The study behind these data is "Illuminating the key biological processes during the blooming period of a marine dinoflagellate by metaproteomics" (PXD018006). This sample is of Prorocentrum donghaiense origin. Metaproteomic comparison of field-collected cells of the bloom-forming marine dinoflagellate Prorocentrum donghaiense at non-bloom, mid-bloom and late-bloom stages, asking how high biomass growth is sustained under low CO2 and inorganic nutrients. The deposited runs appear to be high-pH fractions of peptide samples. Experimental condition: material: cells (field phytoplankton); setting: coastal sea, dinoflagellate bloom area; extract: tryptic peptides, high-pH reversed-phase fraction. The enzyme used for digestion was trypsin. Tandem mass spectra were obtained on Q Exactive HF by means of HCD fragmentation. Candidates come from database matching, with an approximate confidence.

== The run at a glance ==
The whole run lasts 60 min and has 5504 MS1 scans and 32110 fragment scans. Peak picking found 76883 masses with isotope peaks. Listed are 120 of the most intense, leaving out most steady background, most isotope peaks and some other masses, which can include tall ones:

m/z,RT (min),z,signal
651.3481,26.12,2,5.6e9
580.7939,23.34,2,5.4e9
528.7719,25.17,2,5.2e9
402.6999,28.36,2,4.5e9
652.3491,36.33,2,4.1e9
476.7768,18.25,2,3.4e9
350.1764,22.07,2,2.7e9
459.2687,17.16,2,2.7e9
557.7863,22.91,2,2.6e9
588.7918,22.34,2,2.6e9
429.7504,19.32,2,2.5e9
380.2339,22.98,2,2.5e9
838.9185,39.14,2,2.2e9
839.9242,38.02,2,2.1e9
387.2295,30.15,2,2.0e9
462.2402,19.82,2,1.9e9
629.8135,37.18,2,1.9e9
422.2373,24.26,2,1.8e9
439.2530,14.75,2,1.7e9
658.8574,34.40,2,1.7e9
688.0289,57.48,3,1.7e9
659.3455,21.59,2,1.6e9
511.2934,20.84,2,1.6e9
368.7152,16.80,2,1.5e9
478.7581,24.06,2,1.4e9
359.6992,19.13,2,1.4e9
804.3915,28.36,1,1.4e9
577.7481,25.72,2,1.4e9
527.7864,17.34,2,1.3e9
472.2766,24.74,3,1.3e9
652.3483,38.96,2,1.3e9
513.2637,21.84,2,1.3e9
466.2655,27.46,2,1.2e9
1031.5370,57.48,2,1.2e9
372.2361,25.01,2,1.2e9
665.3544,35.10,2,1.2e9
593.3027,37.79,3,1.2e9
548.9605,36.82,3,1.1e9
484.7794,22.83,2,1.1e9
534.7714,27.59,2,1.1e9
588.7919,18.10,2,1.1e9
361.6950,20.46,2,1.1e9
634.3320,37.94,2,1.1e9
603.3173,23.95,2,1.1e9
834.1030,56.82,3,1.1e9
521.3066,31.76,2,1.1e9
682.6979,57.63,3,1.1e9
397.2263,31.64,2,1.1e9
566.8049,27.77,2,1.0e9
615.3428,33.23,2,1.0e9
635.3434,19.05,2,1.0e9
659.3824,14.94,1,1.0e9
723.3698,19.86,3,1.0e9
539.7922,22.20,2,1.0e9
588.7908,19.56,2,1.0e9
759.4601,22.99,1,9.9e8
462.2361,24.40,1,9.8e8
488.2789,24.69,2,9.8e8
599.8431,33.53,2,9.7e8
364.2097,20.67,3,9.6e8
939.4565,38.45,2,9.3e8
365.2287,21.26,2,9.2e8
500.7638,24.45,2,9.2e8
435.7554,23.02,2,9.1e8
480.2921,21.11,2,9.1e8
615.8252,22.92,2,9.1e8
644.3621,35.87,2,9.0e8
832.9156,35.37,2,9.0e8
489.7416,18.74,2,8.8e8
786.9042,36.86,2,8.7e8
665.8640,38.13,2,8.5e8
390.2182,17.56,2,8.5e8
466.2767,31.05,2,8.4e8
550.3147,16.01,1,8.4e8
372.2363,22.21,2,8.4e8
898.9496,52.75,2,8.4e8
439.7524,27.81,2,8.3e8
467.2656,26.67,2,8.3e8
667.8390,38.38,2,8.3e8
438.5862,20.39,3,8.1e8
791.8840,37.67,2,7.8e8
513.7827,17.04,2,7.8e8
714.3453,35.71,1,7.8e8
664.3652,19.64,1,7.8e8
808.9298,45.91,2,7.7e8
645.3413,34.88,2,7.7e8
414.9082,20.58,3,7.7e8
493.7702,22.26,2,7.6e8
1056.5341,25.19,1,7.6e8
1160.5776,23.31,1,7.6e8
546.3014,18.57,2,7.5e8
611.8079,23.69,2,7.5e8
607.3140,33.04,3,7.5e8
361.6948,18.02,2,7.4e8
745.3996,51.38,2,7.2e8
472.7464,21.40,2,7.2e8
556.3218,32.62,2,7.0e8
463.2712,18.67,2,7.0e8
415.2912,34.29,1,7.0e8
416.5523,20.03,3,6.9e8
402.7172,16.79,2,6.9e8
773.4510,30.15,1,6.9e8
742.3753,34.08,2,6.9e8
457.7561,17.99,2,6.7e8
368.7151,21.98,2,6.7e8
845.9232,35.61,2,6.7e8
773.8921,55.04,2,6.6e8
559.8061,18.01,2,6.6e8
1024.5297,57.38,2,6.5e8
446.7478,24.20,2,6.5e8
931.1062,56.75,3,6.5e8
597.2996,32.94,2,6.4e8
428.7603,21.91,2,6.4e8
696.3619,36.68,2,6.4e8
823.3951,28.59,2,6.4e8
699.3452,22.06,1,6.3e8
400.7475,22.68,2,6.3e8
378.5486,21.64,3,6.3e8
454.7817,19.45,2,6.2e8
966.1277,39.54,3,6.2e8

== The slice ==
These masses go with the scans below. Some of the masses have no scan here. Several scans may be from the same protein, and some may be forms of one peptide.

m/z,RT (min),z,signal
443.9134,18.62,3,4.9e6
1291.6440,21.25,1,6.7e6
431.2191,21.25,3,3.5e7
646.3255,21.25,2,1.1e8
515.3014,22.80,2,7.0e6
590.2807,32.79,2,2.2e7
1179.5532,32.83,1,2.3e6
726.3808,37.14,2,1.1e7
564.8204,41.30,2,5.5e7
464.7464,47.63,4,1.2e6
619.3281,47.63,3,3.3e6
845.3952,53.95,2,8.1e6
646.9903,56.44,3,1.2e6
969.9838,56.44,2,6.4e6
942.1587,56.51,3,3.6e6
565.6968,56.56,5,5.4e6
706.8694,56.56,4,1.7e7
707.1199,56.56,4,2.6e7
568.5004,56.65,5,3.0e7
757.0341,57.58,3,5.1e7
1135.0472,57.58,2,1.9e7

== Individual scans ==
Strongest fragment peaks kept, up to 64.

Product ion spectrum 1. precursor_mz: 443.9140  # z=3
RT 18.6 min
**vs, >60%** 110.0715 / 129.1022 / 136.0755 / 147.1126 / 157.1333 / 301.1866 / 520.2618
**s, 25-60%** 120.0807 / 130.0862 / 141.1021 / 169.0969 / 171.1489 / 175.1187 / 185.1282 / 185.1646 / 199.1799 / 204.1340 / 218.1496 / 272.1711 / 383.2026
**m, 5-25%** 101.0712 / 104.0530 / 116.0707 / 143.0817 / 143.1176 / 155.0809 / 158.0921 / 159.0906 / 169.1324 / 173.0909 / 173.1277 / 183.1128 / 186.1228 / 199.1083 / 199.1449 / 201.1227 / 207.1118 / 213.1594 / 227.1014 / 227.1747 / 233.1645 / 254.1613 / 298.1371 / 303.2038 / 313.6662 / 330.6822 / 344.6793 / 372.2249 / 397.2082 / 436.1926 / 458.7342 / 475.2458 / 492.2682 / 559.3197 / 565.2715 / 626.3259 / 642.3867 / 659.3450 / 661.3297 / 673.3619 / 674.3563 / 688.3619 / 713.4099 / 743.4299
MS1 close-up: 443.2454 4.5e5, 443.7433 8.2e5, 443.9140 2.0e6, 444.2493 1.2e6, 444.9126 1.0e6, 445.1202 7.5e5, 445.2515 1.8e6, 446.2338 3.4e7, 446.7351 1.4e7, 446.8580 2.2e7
Best candidate: RPEHPAVELPGK (confident, 99%)
From: Uncharacterized protein (PCOR1329_LOCUS67783, A0ABN9WIY2, Prorocentrum cordatum)
Ions assigned:
110.0715: imm H
129.1022: y1-H2O
130.0862: y1-NH3
147.1126: y1
186.1228: y2-H2O
204.1340: y2
254.1613: b2
301.1866: y3
344.6793: b6 2+
383.2026: b3
397.2082: int(PAVE)
458.7342: b8 2+
492.2682: a4
520.2618: b4
642.3867: y6

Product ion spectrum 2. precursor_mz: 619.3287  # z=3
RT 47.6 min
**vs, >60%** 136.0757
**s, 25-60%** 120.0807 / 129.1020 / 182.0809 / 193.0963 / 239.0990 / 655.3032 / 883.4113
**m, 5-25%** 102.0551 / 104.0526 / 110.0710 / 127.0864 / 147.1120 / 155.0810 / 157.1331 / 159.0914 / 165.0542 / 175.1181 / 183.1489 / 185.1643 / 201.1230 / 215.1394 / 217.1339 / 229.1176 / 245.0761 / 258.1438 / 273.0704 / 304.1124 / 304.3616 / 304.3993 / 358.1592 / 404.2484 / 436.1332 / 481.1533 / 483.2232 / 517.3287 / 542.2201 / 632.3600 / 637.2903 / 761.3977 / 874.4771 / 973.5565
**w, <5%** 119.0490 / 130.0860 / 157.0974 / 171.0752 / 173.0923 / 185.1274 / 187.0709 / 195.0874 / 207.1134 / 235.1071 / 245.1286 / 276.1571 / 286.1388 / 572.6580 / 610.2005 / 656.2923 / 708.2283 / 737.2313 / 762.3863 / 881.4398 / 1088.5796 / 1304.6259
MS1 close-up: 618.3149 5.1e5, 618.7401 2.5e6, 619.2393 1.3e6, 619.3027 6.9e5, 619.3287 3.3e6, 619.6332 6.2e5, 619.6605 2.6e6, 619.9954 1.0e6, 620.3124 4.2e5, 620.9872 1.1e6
Best candidate: THSSDILDLLEDLKEK (fairly confident, 90%)
From: EF-hand domain-containing protein (PCOR1329_LOCUS14376, A0ABN9QUT7, Prorocentrum cordatum)
Ions assigned:
102.0551: imm E
110.0710: imm H
129.1020: y1-H2O
130.0860: y1-NH3
147.1120: y1
258.1438: y2-H2O
276.1571: y2
404.2484: y3
517.3287: y4
632.3600: y5
761.3977: y6
874.4771: y7

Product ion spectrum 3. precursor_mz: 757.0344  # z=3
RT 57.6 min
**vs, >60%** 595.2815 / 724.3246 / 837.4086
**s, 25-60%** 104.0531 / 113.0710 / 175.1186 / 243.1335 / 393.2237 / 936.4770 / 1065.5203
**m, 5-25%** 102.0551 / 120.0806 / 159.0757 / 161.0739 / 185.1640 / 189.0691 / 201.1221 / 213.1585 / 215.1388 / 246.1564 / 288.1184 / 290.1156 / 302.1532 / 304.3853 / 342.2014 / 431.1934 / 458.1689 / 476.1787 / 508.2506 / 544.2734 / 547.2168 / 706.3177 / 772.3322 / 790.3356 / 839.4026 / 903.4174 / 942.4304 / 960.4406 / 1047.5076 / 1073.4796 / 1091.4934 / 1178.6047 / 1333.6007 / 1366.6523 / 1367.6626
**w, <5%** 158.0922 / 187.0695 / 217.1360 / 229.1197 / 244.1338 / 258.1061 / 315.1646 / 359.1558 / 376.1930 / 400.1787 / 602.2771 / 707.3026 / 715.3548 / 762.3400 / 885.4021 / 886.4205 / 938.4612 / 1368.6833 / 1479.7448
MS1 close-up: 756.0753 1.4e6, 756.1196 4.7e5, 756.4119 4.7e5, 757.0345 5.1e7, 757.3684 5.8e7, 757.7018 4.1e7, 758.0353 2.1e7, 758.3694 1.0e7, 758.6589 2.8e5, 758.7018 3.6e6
Best candidate: GMTGEASGVIGMLEVIESDFAR (confident, 99%)
From: Uncharacterized protein (PCOR1329_LOCUS19155, A0ABN9RBY0, Prorocentrum cordatum)
Ions assigned:
102.0551: imm E
104.0531: imm M
120.0806: imm F
158.0922: y1-NH3
159.0757: int(TG)
161.0739: a2
175.1186: y1
185.1640: int(VI-CO)
187.0695: int(GE)
189.0691: b2
201.1221: int(EV-CO)
213.1585: int(VI)
215.1388: int(LE-CO)
229.1197: int(EV)
243.1335: int(LE)
246.1564: y2
258.1061: int(GEA)
288.1184: int(TGE)
290.1156: b3
302.1532: int(IGM)
315.1646: int(ASGV)
342.2014: int(LEV)
359.1558: int(TGEA)
376.1930: y3-NH3
393.2237: y3
431.1934: int(GMLE)
458.1689: b5-H2O
476.1787: b5
508.2506: y4
547.2168: b6
595.2815: y5
706.3177: y6-H2O
707.3026: y6-NH3
724.3246: y6
762.3400: a9
772.3322: b9-H2O
790.3356: b9
837.4086: y7
885.4021: b10-H2O
903.4174: b10
936.4770: y8
942.4304: b11-H2O
960.4406: b11
1047.5076: y9-H2O
1065.5203: y9
1073.4796: b12-H2O
1091.4934: b12
1178.6047: y10
1333.6007: b14
1366.6523: y12
1367.6626: y12 13C
1479.7448: y13

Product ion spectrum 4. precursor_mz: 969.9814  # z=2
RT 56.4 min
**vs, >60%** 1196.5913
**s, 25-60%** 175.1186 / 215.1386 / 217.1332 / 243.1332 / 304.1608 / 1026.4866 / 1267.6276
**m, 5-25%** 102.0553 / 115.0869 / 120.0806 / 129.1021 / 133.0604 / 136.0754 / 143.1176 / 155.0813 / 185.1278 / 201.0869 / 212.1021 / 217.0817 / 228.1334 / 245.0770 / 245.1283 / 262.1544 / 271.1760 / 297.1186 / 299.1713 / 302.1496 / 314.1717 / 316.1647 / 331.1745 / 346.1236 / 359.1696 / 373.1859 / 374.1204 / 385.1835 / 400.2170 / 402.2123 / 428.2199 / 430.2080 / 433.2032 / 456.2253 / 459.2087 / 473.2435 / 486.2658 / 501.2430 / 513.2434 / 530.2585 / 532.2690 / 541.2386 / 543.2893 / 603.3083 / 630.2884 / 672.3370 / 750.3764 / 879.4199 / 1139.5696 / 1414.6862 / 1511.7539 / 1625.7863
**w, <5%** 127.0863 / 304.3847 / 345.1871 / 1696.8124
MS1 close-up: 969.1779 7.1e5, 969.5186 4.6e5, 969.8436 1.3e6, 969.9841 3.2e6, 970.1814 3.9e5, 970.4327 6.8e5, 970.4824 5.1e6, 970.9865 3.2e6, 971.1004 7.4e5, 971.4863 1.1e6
Best candidate: LEAGGPFAGLFEFAVEER (confident, 99%)
From: Ubiquitin carboxyl-terminal hydrolase (PCOR1329_LOCUS67104, A0ABN9WK10, Prorocentrum cordatum)
Ions assigned:
102.0553: imm E
120.0806: imm F
127.0863: int(GP-CO)
155.0813: int(GP)
175.1186: y1
201.0869: int(EA)
212.1021: int(GGP)
215.1386: a2
217.1332: int(PF-CO)
243.1332: b2
245.1283: int(PF)
302.1496: int(GPF)
304.1608: y2
314.1717: b3
316.1647: int(PFA)
359.1696: int(GGPF)
373.1859: int(GPFA)
433.2032: y3
532.2690: y4
603.3083: y5
672.3370: b7
750.3764: y6
879.4199: y7
1026.4866: y8
1139.5696: y9
1196.5913: y10
1267.6276: y11
1414.6862: y12
1511.7539: y13
1625.7863: y15

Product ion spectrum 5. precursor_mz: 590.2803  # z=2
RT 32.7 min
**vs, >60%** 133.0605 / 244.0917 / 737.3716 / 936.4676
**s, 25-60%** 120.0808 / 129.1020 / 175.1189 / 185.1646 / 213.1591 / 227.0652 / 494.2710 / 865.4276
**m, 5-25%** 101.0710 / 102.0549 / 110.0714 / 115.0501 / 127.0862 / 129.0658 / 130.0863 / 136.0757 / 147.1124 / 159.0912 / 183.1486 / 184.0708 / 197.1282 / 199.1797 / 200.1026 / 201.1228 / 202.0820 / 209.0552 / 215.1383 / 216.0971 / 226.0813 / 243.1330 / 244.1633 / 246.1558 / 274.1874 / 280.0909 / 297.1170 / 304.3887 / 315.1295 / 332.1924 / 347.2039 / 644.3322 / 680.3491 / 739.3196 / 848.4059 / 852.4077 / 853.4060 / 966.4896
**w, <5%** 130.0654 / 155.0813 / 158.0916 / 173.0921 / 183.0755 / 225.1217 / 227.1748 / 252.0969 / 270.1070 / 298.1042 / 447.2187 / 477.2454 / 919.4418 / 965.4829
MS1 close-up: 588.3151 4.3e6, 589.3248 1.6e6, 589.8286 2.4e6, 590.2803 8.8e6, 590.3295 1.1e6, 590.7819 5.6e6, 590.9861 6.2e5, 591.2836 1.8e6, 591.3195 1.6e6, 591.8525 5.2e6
Best candidate: DQAQGWFTAR (confident, 99%)
From: EF-hand domain-containing protein (PCOR1329_LOCUS14376, A0ABN9QUT7, Prorocentrum cordatum)
Ions assigned:
101.0710: imm Q
120.0808: imm F
155.0813: int(TA-H2O)
158.0916: y1-NH3
159.0912: imm W
173.0921: int(TA)
175.1189: y1
200.1026: int(QA)
216.0971: a2
226.0813: b2-H2O
227.0652: b2-NH3
244.0917: b2
246.1558: y2
297.1170: b3-H2O
298.1042: b3-NH3
315.1295: b3
347.2039: y3
477.2454: y4-NH3
494.2710: y4
680.3491: y5
737.3716: y6
848.4059: y7-NH3
865.4276: y7
919.4418: y8-NH3
936.4676: y8

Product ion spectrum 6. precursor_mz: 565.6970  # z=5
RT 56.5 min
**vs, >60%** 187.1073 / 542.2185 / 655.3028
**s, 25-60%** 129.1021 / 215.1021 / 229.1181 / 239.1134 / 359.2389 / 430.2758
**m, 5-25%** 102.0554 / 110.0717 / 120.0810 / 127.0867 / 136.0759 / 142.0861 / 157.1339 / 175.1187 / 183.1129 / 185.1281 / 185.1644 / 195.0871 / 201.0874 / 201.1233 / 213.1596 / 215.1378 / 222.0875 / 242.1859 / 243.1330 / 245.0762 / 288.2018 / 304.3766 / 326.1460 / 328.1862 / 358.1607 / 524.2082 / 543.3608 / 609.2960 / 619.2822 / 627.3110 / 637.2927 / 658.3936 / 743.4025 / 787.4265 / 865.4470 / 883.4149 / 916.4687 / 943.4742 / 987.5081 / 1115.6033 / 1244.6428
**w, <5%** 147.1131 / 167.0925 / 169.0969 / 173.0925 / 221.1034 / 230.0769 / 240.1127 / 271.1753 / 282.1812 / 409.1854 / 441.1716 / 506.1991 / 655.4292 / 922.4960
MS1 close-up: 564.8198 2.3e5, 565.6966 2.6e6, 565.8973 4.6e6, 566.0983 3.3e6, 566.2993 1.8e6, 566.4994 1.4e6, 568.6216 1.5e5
Best candidate: THSSDILDLLEDLKEKAEEDLAALR (confident, 99%)
From: EF-hand domain-containing protein (PCOR1329_LOCUS14376, A0ABN9QUT7, Prorocentrum cordatum)
Ions assigned:
102.0554: imm E
110.0717: imm H
175.1187: y1
221.1034: b2-H2O
239.1134: b2
271.1753: y2-NH3
288.2018: y2
326.1460: b3
358.1607: int(LED)
359.2389: y3
430.2758: y4
543.3608: y5
658.3936: y6
787.4265: y7
865.4470: y15 2+
916.4687: y8
987.5081: y9
1115.6033: y10
1244.6428: y11

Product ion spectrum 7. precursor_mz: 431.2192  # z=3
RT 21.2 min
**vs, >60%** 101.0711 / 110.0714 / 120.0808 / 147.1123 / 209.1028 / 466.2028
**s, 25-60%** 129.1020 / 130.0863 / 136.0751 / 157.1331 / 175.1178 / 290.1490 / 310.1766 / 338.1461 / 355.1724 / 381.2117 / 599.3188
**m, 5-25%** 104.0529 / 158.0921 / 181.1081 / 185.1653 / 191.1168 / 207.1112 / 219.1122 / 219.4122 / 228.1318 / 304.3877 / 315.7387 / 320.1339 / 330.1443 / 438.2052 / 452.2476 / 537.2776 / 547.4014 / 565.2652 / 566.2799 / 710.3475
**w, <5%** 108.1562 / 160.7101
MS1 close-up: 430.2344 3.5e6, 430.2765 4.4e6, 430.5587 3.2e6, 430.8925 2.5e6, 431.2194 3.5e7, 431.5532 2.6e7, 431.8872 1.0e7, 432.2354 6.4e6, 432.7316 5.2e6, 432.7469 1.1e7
Best candidate: HAEQVQFAAYK (confident, 99%)
From: Uncharacterized protein (PCOR1329_LOCUS19155, A0ABN9RBY0, Prorocentrum cordatum)
Ions assigned:
101.0711: imm Q
110.0714: imm H
120.0808: imm F
129.1020: y1-H2O
130.0863: y1-NH3
136.0751: imm Y
147.1123: y1
181.1081: a2
191.1168: int(FA-CO)
209.1028: b2
219.1122: int(FA)
228.1318: int(QV)
290.1490: int(FAA)
310.1766: y2
320.1339: b3-H2O
338.1461: b3
381.2117: y3
438.2052: a4
452.2476: y4
466.2028: b4
537.2776: a5
565.2652: b5
599.3188: y5
710.3475: y6-NH3

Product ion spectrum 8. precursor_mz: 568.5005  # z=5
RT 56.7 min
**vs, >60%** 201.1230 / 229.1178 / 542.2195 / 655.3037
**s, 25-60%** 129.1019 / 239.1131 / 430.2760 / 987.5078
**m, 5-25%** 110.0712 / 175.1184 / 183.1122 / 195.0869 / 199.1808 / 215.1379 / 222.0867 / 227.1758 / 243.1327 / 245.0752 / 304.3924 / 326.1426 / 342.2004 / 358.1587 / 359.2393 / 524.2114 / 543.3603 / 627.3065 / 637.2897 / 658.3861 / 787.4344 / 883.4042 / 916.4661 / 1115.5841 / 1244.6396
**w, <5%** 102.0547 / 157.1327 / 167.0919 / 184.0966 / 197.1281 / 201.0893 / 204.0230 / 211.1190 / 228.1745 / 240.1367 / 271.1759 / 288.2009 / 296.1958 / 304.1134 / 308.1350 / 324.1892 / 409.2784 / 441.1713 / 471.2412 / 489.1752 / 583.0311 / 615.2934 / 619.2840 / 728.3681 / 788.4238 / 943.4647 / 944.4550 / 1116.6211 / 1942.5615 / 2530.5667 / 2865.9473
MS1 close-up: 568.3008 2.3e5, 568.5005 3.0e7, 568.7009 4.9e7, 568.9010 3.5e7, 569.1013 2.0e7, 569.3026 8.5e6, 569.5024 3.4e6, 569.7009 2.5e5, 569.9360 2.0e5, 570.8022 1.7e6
Best candidate: no peptide assigned

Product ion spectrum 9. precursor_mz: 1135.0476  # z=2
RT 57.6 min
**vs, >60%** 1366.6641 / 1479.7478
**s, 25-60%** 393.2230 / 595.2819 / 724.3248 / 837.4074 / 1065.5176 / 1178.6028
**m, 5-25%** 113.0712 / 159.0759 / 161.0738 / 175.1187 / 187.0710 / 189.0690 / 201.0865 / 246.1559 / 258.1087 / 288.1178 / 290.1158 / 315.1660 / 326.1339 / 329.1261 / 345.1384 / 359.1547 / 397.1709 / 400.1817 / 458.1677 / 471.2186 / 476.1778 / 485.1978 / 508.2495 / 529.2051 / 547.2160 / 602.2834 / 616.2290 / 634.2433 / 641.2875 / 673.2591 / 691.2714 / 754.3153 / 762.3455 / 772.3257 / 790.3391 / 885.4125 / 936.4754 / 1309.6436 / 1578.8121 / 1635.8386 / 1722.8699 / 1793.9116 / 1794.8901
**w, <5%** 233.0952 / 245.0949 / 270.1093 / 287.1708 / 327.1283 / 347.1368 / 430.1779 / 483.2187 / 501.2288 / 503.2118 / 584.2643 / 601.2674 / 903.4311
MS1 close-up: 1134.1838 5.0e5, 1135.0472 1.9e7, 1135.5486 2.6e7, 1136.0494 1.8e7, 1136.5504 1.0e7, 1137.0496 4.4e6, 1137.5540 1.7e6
The same neutral mass as scan 3, at another charge and at about the same time. The peaks in common include scan 3's y5, y6, y7, y8, y9, y10, y12 and y13.
Best candidate: GMTGEASGVIGMLEVIESDFAR (confident, 99%)
From: Uncharacterized protein (PCOR1329_LOCUS19155, A0ABN9RBY0, Prorocentrum cordatum)
Ions assigned:
159.0759: int(TG)
161.0738: a2
175.1187: y1
187.0710: int(GE)
189.0690: b2
201.0865: int(EA)
233.0952: int(MT)
246.1559: y2
258.1087: int(GEA)
270.1093: int(TGE-H2O)
288.1178: int(TGE)
290.1158: b3
315.1660: int(ASGV)
329.1261: b4-H2O
345.1384: int(GEAS)
347.1368: b4
359.1547: int(TGEA)
393.2230: y3
458.1677: b5-H2O
476.1778: b5
508.2495: y4
529.2051: b6-H2O
547.2160: b6
595.2819: y5
634.2433: b7
673.2591: b8-H2O
691.2714: b8
724.3248: y6
762.3455: a9
772.3257: b9-H2O
790.3391: b9
837.4074: y7
885.4125: b10-H2O
936.4754: y8
1065.5176: y9
1178.6028: y10
1309.6436: y11
1366.6641: y12
1479.7478: y13
1578.8121: y14
1635.8386: y15
1722.8699: y16
1793.9116: y17

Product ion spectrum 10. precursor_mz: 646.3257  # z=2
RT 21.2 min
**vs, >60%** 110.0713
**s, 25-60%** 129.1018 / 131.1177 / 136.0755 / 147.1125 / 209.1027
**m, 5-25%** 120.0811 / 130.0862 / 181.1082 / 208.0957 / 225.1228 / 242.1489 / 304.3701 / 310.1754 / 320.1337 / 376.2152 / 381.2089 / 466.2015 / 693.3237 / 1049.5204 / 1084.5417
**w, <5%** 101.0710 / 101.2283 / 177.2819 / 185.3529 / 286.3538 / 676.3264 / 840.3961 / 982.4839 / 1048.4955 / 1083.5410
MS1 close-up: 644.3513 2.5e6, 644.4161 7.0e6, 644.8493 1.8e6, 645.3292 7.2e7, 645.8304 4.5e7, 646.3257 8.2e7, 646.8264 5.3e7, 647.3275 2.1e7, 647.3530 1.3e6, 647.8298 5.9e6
Same neutral mass as scan 7, at another charge and at about the same time. The peaks in common include scan 7's b2, b4, y1, y2 and y3.
Best candidate: HAEQVQFAAYK (confident, 99%)
From: Uncharacterized protein (PCOR1329_LOCUS19155, A0ABN9RBY0, Prorocentrum cordatum)
Ions assigned:
101.0710: imm Q
110.0713: imm H
120.0811: imm F
129.1018: y1-H2O
130.0862: y1-NH3
136.0755: imm Y
147.1125: y1
181.1082: a2
209.1027: b2
310.1754: y2
320.1337: b3-H2O
381.2089: y3
466.2015: b4
693.3237: b6
840.3961: b7
982.4839: b9
1083.5410: y9

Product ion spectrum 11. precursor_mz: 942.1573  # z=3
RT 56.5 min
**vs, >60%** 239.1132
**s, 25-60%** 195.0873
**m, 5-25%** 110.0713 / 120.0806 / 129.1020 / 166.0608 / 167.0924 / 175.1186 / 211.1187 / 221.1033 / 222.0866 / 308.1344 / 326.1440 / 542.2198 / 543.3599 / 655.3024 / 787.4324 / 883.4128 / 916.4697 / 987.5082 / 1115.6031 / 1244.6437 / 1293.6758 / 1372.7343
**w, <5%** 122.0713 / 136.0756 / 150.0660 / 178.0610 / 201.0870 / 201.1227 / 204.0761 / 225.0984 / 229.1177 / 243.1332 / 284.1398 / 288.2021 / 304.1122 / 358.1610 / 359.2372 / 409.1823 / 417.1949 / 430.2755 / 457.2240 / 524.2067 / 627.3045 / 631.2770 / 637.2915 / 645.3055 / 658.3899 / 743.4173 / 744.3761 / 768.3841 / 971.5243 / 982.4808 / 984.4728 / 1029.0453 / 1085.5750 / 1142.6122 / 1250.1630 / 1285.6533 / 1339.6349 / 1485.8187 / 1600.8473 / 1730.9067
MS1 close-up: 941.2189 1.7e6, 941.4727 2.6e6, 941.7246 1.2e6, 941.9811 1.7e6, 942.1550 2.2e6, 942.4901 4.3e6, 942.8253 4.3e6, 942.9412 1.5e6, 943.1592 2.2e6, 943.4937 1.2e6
The same neutral mass as scan 6, at another charge and at about the same time. Recurring here: that scan's y4, y5, y6, y7, y8, y9, y10 and y11.
Best candidate: THSSDILDLLEDLKEKAEEDLAALR (confident, 99%)
From: EF-hand domain-containing protein (PCOR1329_LOCUS14376, A0ABN9QUT7, Prorocentrum cordatum)
Ions assigned:
110.0713: imm H
175.1186: y1
201.0870: int(AE)
201.1227: int(DI-CO)
211.1187: a2
221.1033: b2-H2O
225.0984: int(HS)
229.1177: int(DI)
239.1132: b2
243.1332: int(LE)
288.2021: y2
308.1344: b3-H2O
326.1440: b3
358.1610: int(LED)
359.2372: y3
430.2755: y4
543.3599: y5
658.3899: y6
743.4173: y13 2+
787.4324: y7
916.4697: y8
982.4808: b9
987.5082: y9
1115.6031: y10
1244.6437: y11
1250.1630: y22 2+
1293.6758: y23 2+
1339.6349: b12
1372.7343: y12
1485.8187: y13
1600.8473: y14

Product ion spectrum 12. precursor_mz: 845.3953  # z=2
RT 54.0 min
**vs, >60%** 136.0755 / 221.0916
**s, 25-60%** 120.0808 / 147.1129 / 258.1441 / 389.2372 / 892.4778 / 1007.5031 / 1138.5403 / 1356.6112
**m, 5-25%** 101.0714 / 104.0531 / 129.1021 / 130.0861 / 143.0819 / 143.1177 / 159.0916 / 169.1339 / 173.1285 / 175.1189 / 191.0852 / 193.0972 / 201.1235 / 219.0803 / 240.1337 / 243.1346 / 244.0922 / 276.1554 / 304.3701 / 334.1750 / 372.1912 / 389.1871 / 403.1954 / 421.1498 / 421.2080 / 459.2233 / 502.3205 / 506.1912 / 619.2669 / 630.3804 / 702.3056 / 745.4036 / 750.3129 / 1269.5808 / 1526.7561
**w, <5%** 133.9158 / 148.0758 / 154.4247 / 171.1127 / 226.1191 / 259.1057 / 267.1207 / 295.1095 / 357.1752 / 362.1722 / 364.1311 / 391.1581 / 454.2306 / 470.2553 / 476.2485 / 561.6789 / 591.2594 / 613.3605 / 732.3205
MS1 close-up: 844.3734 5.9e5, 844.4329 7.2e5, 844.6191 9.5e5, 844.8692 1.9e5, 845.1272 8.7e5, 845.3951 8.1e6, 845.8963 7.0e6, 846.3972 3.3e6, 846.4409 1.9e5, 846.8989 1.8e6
Best candidate: unknown

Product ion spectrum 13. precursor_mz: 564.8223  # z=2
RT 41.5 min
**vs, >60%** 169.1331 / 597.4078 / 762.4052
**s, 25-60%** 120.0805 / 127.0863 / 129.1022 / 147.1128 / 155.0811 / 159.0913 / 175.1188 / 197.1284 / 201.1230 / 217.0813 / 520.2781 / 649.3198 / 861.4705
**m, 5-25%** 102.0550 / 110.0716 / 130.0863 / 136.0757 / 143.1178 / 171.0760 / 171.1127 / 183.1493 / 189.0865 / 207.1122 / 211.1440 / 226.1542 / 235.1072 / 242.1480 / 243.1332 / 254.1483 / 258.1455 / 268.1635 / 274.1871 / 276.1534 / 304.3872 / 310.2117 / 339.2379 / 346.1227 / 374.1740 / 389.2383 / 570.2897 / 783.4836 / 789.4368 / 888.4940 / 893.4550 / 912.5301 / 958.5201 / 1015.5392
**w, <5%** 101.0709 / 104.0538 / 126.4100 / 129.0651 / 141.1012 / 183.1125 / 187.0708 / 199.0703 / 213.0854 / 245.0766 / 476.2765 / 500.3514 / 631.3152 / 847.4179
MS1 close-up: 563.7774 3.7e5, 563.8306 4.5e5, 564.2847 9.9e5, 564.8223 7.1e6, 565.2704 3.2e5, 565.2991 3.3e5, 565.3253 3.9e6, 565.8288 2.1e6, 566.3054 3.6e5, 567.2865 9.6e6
Best candidate: LGPVIEMLEK (confident, 99%)
From: Uncharacterized protein (PCOR1329_LOCUS19155, A0ABN9RBY0, Prorocentrum cordatum)
Ions assigned:
102.0550: imm E
104.0538: imm M
129.1022: y1-H2O
130.0863: y1-NH3
143.1178: a2
147.1128: y1
171.1127: b2
254.1483: int(GPV)
258.1455: y2-H2O
268.1635: b3
276.1534: y2
310.2117: int(PVI)
374.1740: int(IEM)
389.2383: y3
520.2781: y4
570.2897: int(PVIEM)
631.3152: y5-H2O
649.3198: y5
762.4052: y6
861.4705: y7
958.5201: y8
1015.5392: y9

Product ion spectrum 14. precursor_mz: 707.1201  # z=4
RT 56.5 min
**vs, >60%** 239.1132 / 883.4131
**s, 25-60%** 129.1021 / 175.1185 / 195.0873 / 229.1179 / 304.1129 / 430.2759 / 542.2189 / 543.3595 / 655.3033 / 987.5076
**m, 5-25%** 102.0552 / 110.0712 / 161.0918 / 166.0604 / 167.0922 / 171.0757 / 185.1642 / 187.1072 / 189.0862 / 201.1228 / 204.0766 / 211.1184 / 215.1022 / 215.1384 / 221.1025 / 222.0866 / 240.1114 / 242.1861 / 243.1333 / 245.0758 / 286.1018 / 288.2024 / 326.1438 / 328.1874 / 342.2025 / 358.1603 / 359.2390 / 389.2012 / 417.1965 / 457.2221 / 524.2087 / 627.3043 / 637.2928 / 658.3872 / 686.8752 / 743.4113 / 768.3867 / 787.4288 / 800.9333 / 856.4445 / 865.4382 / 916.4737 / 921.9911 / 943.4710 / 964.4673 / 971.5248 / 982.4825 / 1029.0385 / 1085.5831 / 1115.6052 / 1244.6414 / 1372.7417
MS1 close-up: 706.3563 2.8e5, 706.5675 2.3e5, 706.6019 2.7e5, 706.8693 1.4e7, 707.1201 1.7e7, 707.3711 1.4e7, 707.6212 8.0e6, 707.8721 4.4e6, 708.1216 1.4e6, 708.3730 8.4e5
Best candidate: THSSDILDLLEDLKEKAEEDLAALR with an M+1 precursor (confident, 99%)
From: EF-hand domain-containing protein (PCOR1329_LOCUS14376, A0ABN9QUT7, Prorocentrum cordatum)
Ions assigned:
102.0552: imm E
110.0712: imm H
175.1185: y1
201.1228: int(DI-CO)
211.1184: a2
215.1384: int(LE-CO)
221.1025: b2-H2O
229.1179: int(DI)
239.1132: b2
242.1861: int(LK)
243.1333: int(LE)
245.0758: int(ED)
288.2024: y2
326.1438: b3
342.2025: int(DIL)
358.1603: int(LED)
359.2390: y3
430.2759: y4
543.3595: y5
658.3872: y6
686.8752: y12 2+
743.4113: y13 2+
787.4288: y7
800.9333: y14 2+
856.4445: y15-H2O 2+
916.4737: y8
921.9911: y16 2+
964.4673: b9-H2O
982.4825: b9
987.5076: y9
1115.6052: y10
1244.6414: y11
1372.7417: y12

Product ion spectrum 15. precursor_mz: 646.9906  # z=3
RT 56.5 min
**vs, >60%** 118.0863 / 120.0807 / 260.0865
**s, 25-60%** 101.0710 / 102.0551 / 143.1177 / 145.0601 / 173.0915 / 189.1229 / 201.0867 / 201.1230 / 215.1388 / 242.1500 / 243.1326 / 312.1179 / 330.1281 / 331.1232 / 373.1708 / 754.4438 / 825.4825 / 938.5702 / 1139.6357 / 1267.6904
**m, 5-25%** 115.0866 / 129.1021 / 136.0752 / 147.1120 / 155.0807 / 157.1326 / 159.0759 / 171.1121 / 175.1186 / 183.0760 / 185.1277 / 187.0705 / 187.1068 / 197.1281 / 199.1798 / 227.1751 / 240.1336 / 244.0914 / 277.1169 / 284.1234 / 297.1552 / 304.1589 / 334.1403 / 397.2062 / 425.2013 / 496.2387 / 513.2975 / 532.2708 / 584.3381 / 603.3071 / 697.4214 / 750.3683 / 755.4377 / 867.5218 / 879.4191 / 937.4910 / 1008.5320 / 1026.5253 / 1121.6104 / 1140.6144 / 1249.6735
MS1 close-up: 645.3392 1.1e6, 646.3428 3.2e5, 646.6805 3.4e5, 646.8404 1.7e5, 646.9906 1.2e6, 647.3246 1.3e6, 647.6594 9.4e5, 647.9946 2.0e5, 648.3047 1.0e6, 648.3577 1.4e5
The same neutral mass as scan 4, at another charge and at about the same time. Recurring here: scan 4's b2, y1, y2, y4, y5, y6 and y7.
Best candidate: LEAGGPFAGLFEFAVEER (fairly confident, 90%)
From: Ubiquitin carboxyl-terminal hydrolase (PCOR1329_LOCUS67104, A0ABN9WK10, Prorocentrum cordatum)
Ions assigned:
102.0551: imm E
120.0807: imm F
175.1186: y1
215.1388: a2
243.1326: b2
304.1589: y2
532.2708: y4
603.3071: y5
750.3683: y6
879.4191: y7

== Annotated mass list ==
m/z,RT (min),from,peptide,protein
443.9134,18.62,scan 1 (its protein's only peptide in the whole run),RPEHPAVELPGK,Uncharacterized protein (A0ABN9WIY2) (rests on one peptide)
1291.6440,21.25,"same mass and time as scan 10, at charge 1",HAEQVQFAAYK,Uncharacterized protein (A0ABN9RBY0)
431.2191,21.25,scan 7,HAEQVQFAAYK,Uncharacterized protein (A0ABN9RBY0)
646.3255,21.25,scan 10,HAEQVQFAAYK,Uncharacterized protein (A0ABN9RBY0)
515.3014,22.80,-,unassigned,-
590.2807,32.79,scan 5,DQAQGWFTAR,EF-hand domain-containing protein (A0ABN9QUT7)
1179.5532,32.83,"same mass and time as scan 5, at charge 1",DQAQGWFTAR,EF-hand domain-containing protein (A0ABN9QUT7)
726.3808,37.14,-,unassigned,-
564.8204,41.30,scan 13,LGPVIEMLEK,Uncharacterized protein (A0ABN9RBY0)
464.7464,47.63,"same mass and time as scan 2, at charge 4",THSSDILDLLEDLKEK,EF-hand domain-containing protein (A0ABN9QUT7)
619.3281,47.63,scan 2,THSSDILDLLEDLKEK,EF-hand domain-containing protein (A0ABN9QUT7)
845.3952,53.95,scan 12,unassigned,-
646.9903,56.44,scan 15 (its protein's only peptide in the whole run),LEAGGPFAGLFEFAVEER,Ubiquitin carboxyl-terminal hydrolase (A0ABN9WK10) (rests on one peptide)
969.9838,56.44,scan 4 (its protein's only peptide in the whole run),LEAGGPFAGLFEFAVEER,Ubiquitin carboxyl-terminal hydrolase (A0ABN9WK10) (rests on one peptide)
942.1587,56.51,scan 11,THSSDILDLLEDLKEKAEEDLAALR,EF-hand domain-containing protein (A0ABN9QUT7)
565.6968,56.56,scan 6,THSSDILDLLEDLKEKAEEDLAALR,EF-hand domain-containing protein (A0ABN9QUT7)
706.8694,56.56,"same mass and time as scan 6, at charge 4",THSSDILDLLEDLKEKAEEDLAALR,EF-hand domain-containing protein (A0ABN9QUT7)
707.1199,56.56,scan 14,THSSDILDLLEDLKEKAEEDLAALR with an M+1 precursor,EF-hand domain-containing protein (A0ABN9QUT7)
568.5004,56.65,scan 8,unassigned,-
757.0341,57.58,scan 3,GMTGEASGVIGMLEVIESDFAR,Uncharacterized protein (A0ABN9RBY0)
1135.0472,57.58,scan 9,GMTGEASGVIGMLEVIESDFAR,Uncharacterized protein (A0ABN9RBY0)

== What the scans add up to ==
- Scans 2, 5, 6, 11 and 14: 3 peptides of EF-hand domain-containing protein (PCOR1329_LOCUS14376, A0ABN9QUT7, Prorocentrum cordatum). These scans cover residues 257-281 and 1211-1220 of its 1458 residues.
- Scans 3, 7, 9, 10 and 13: 3 peptides of Uncharacterized protein (PCOR1329_LOCUS19155, A0ABN9RBY0, Prorocentrum cordatum). These scans cover residues 44-54, 208-217 and 596-617 of its 728 residues.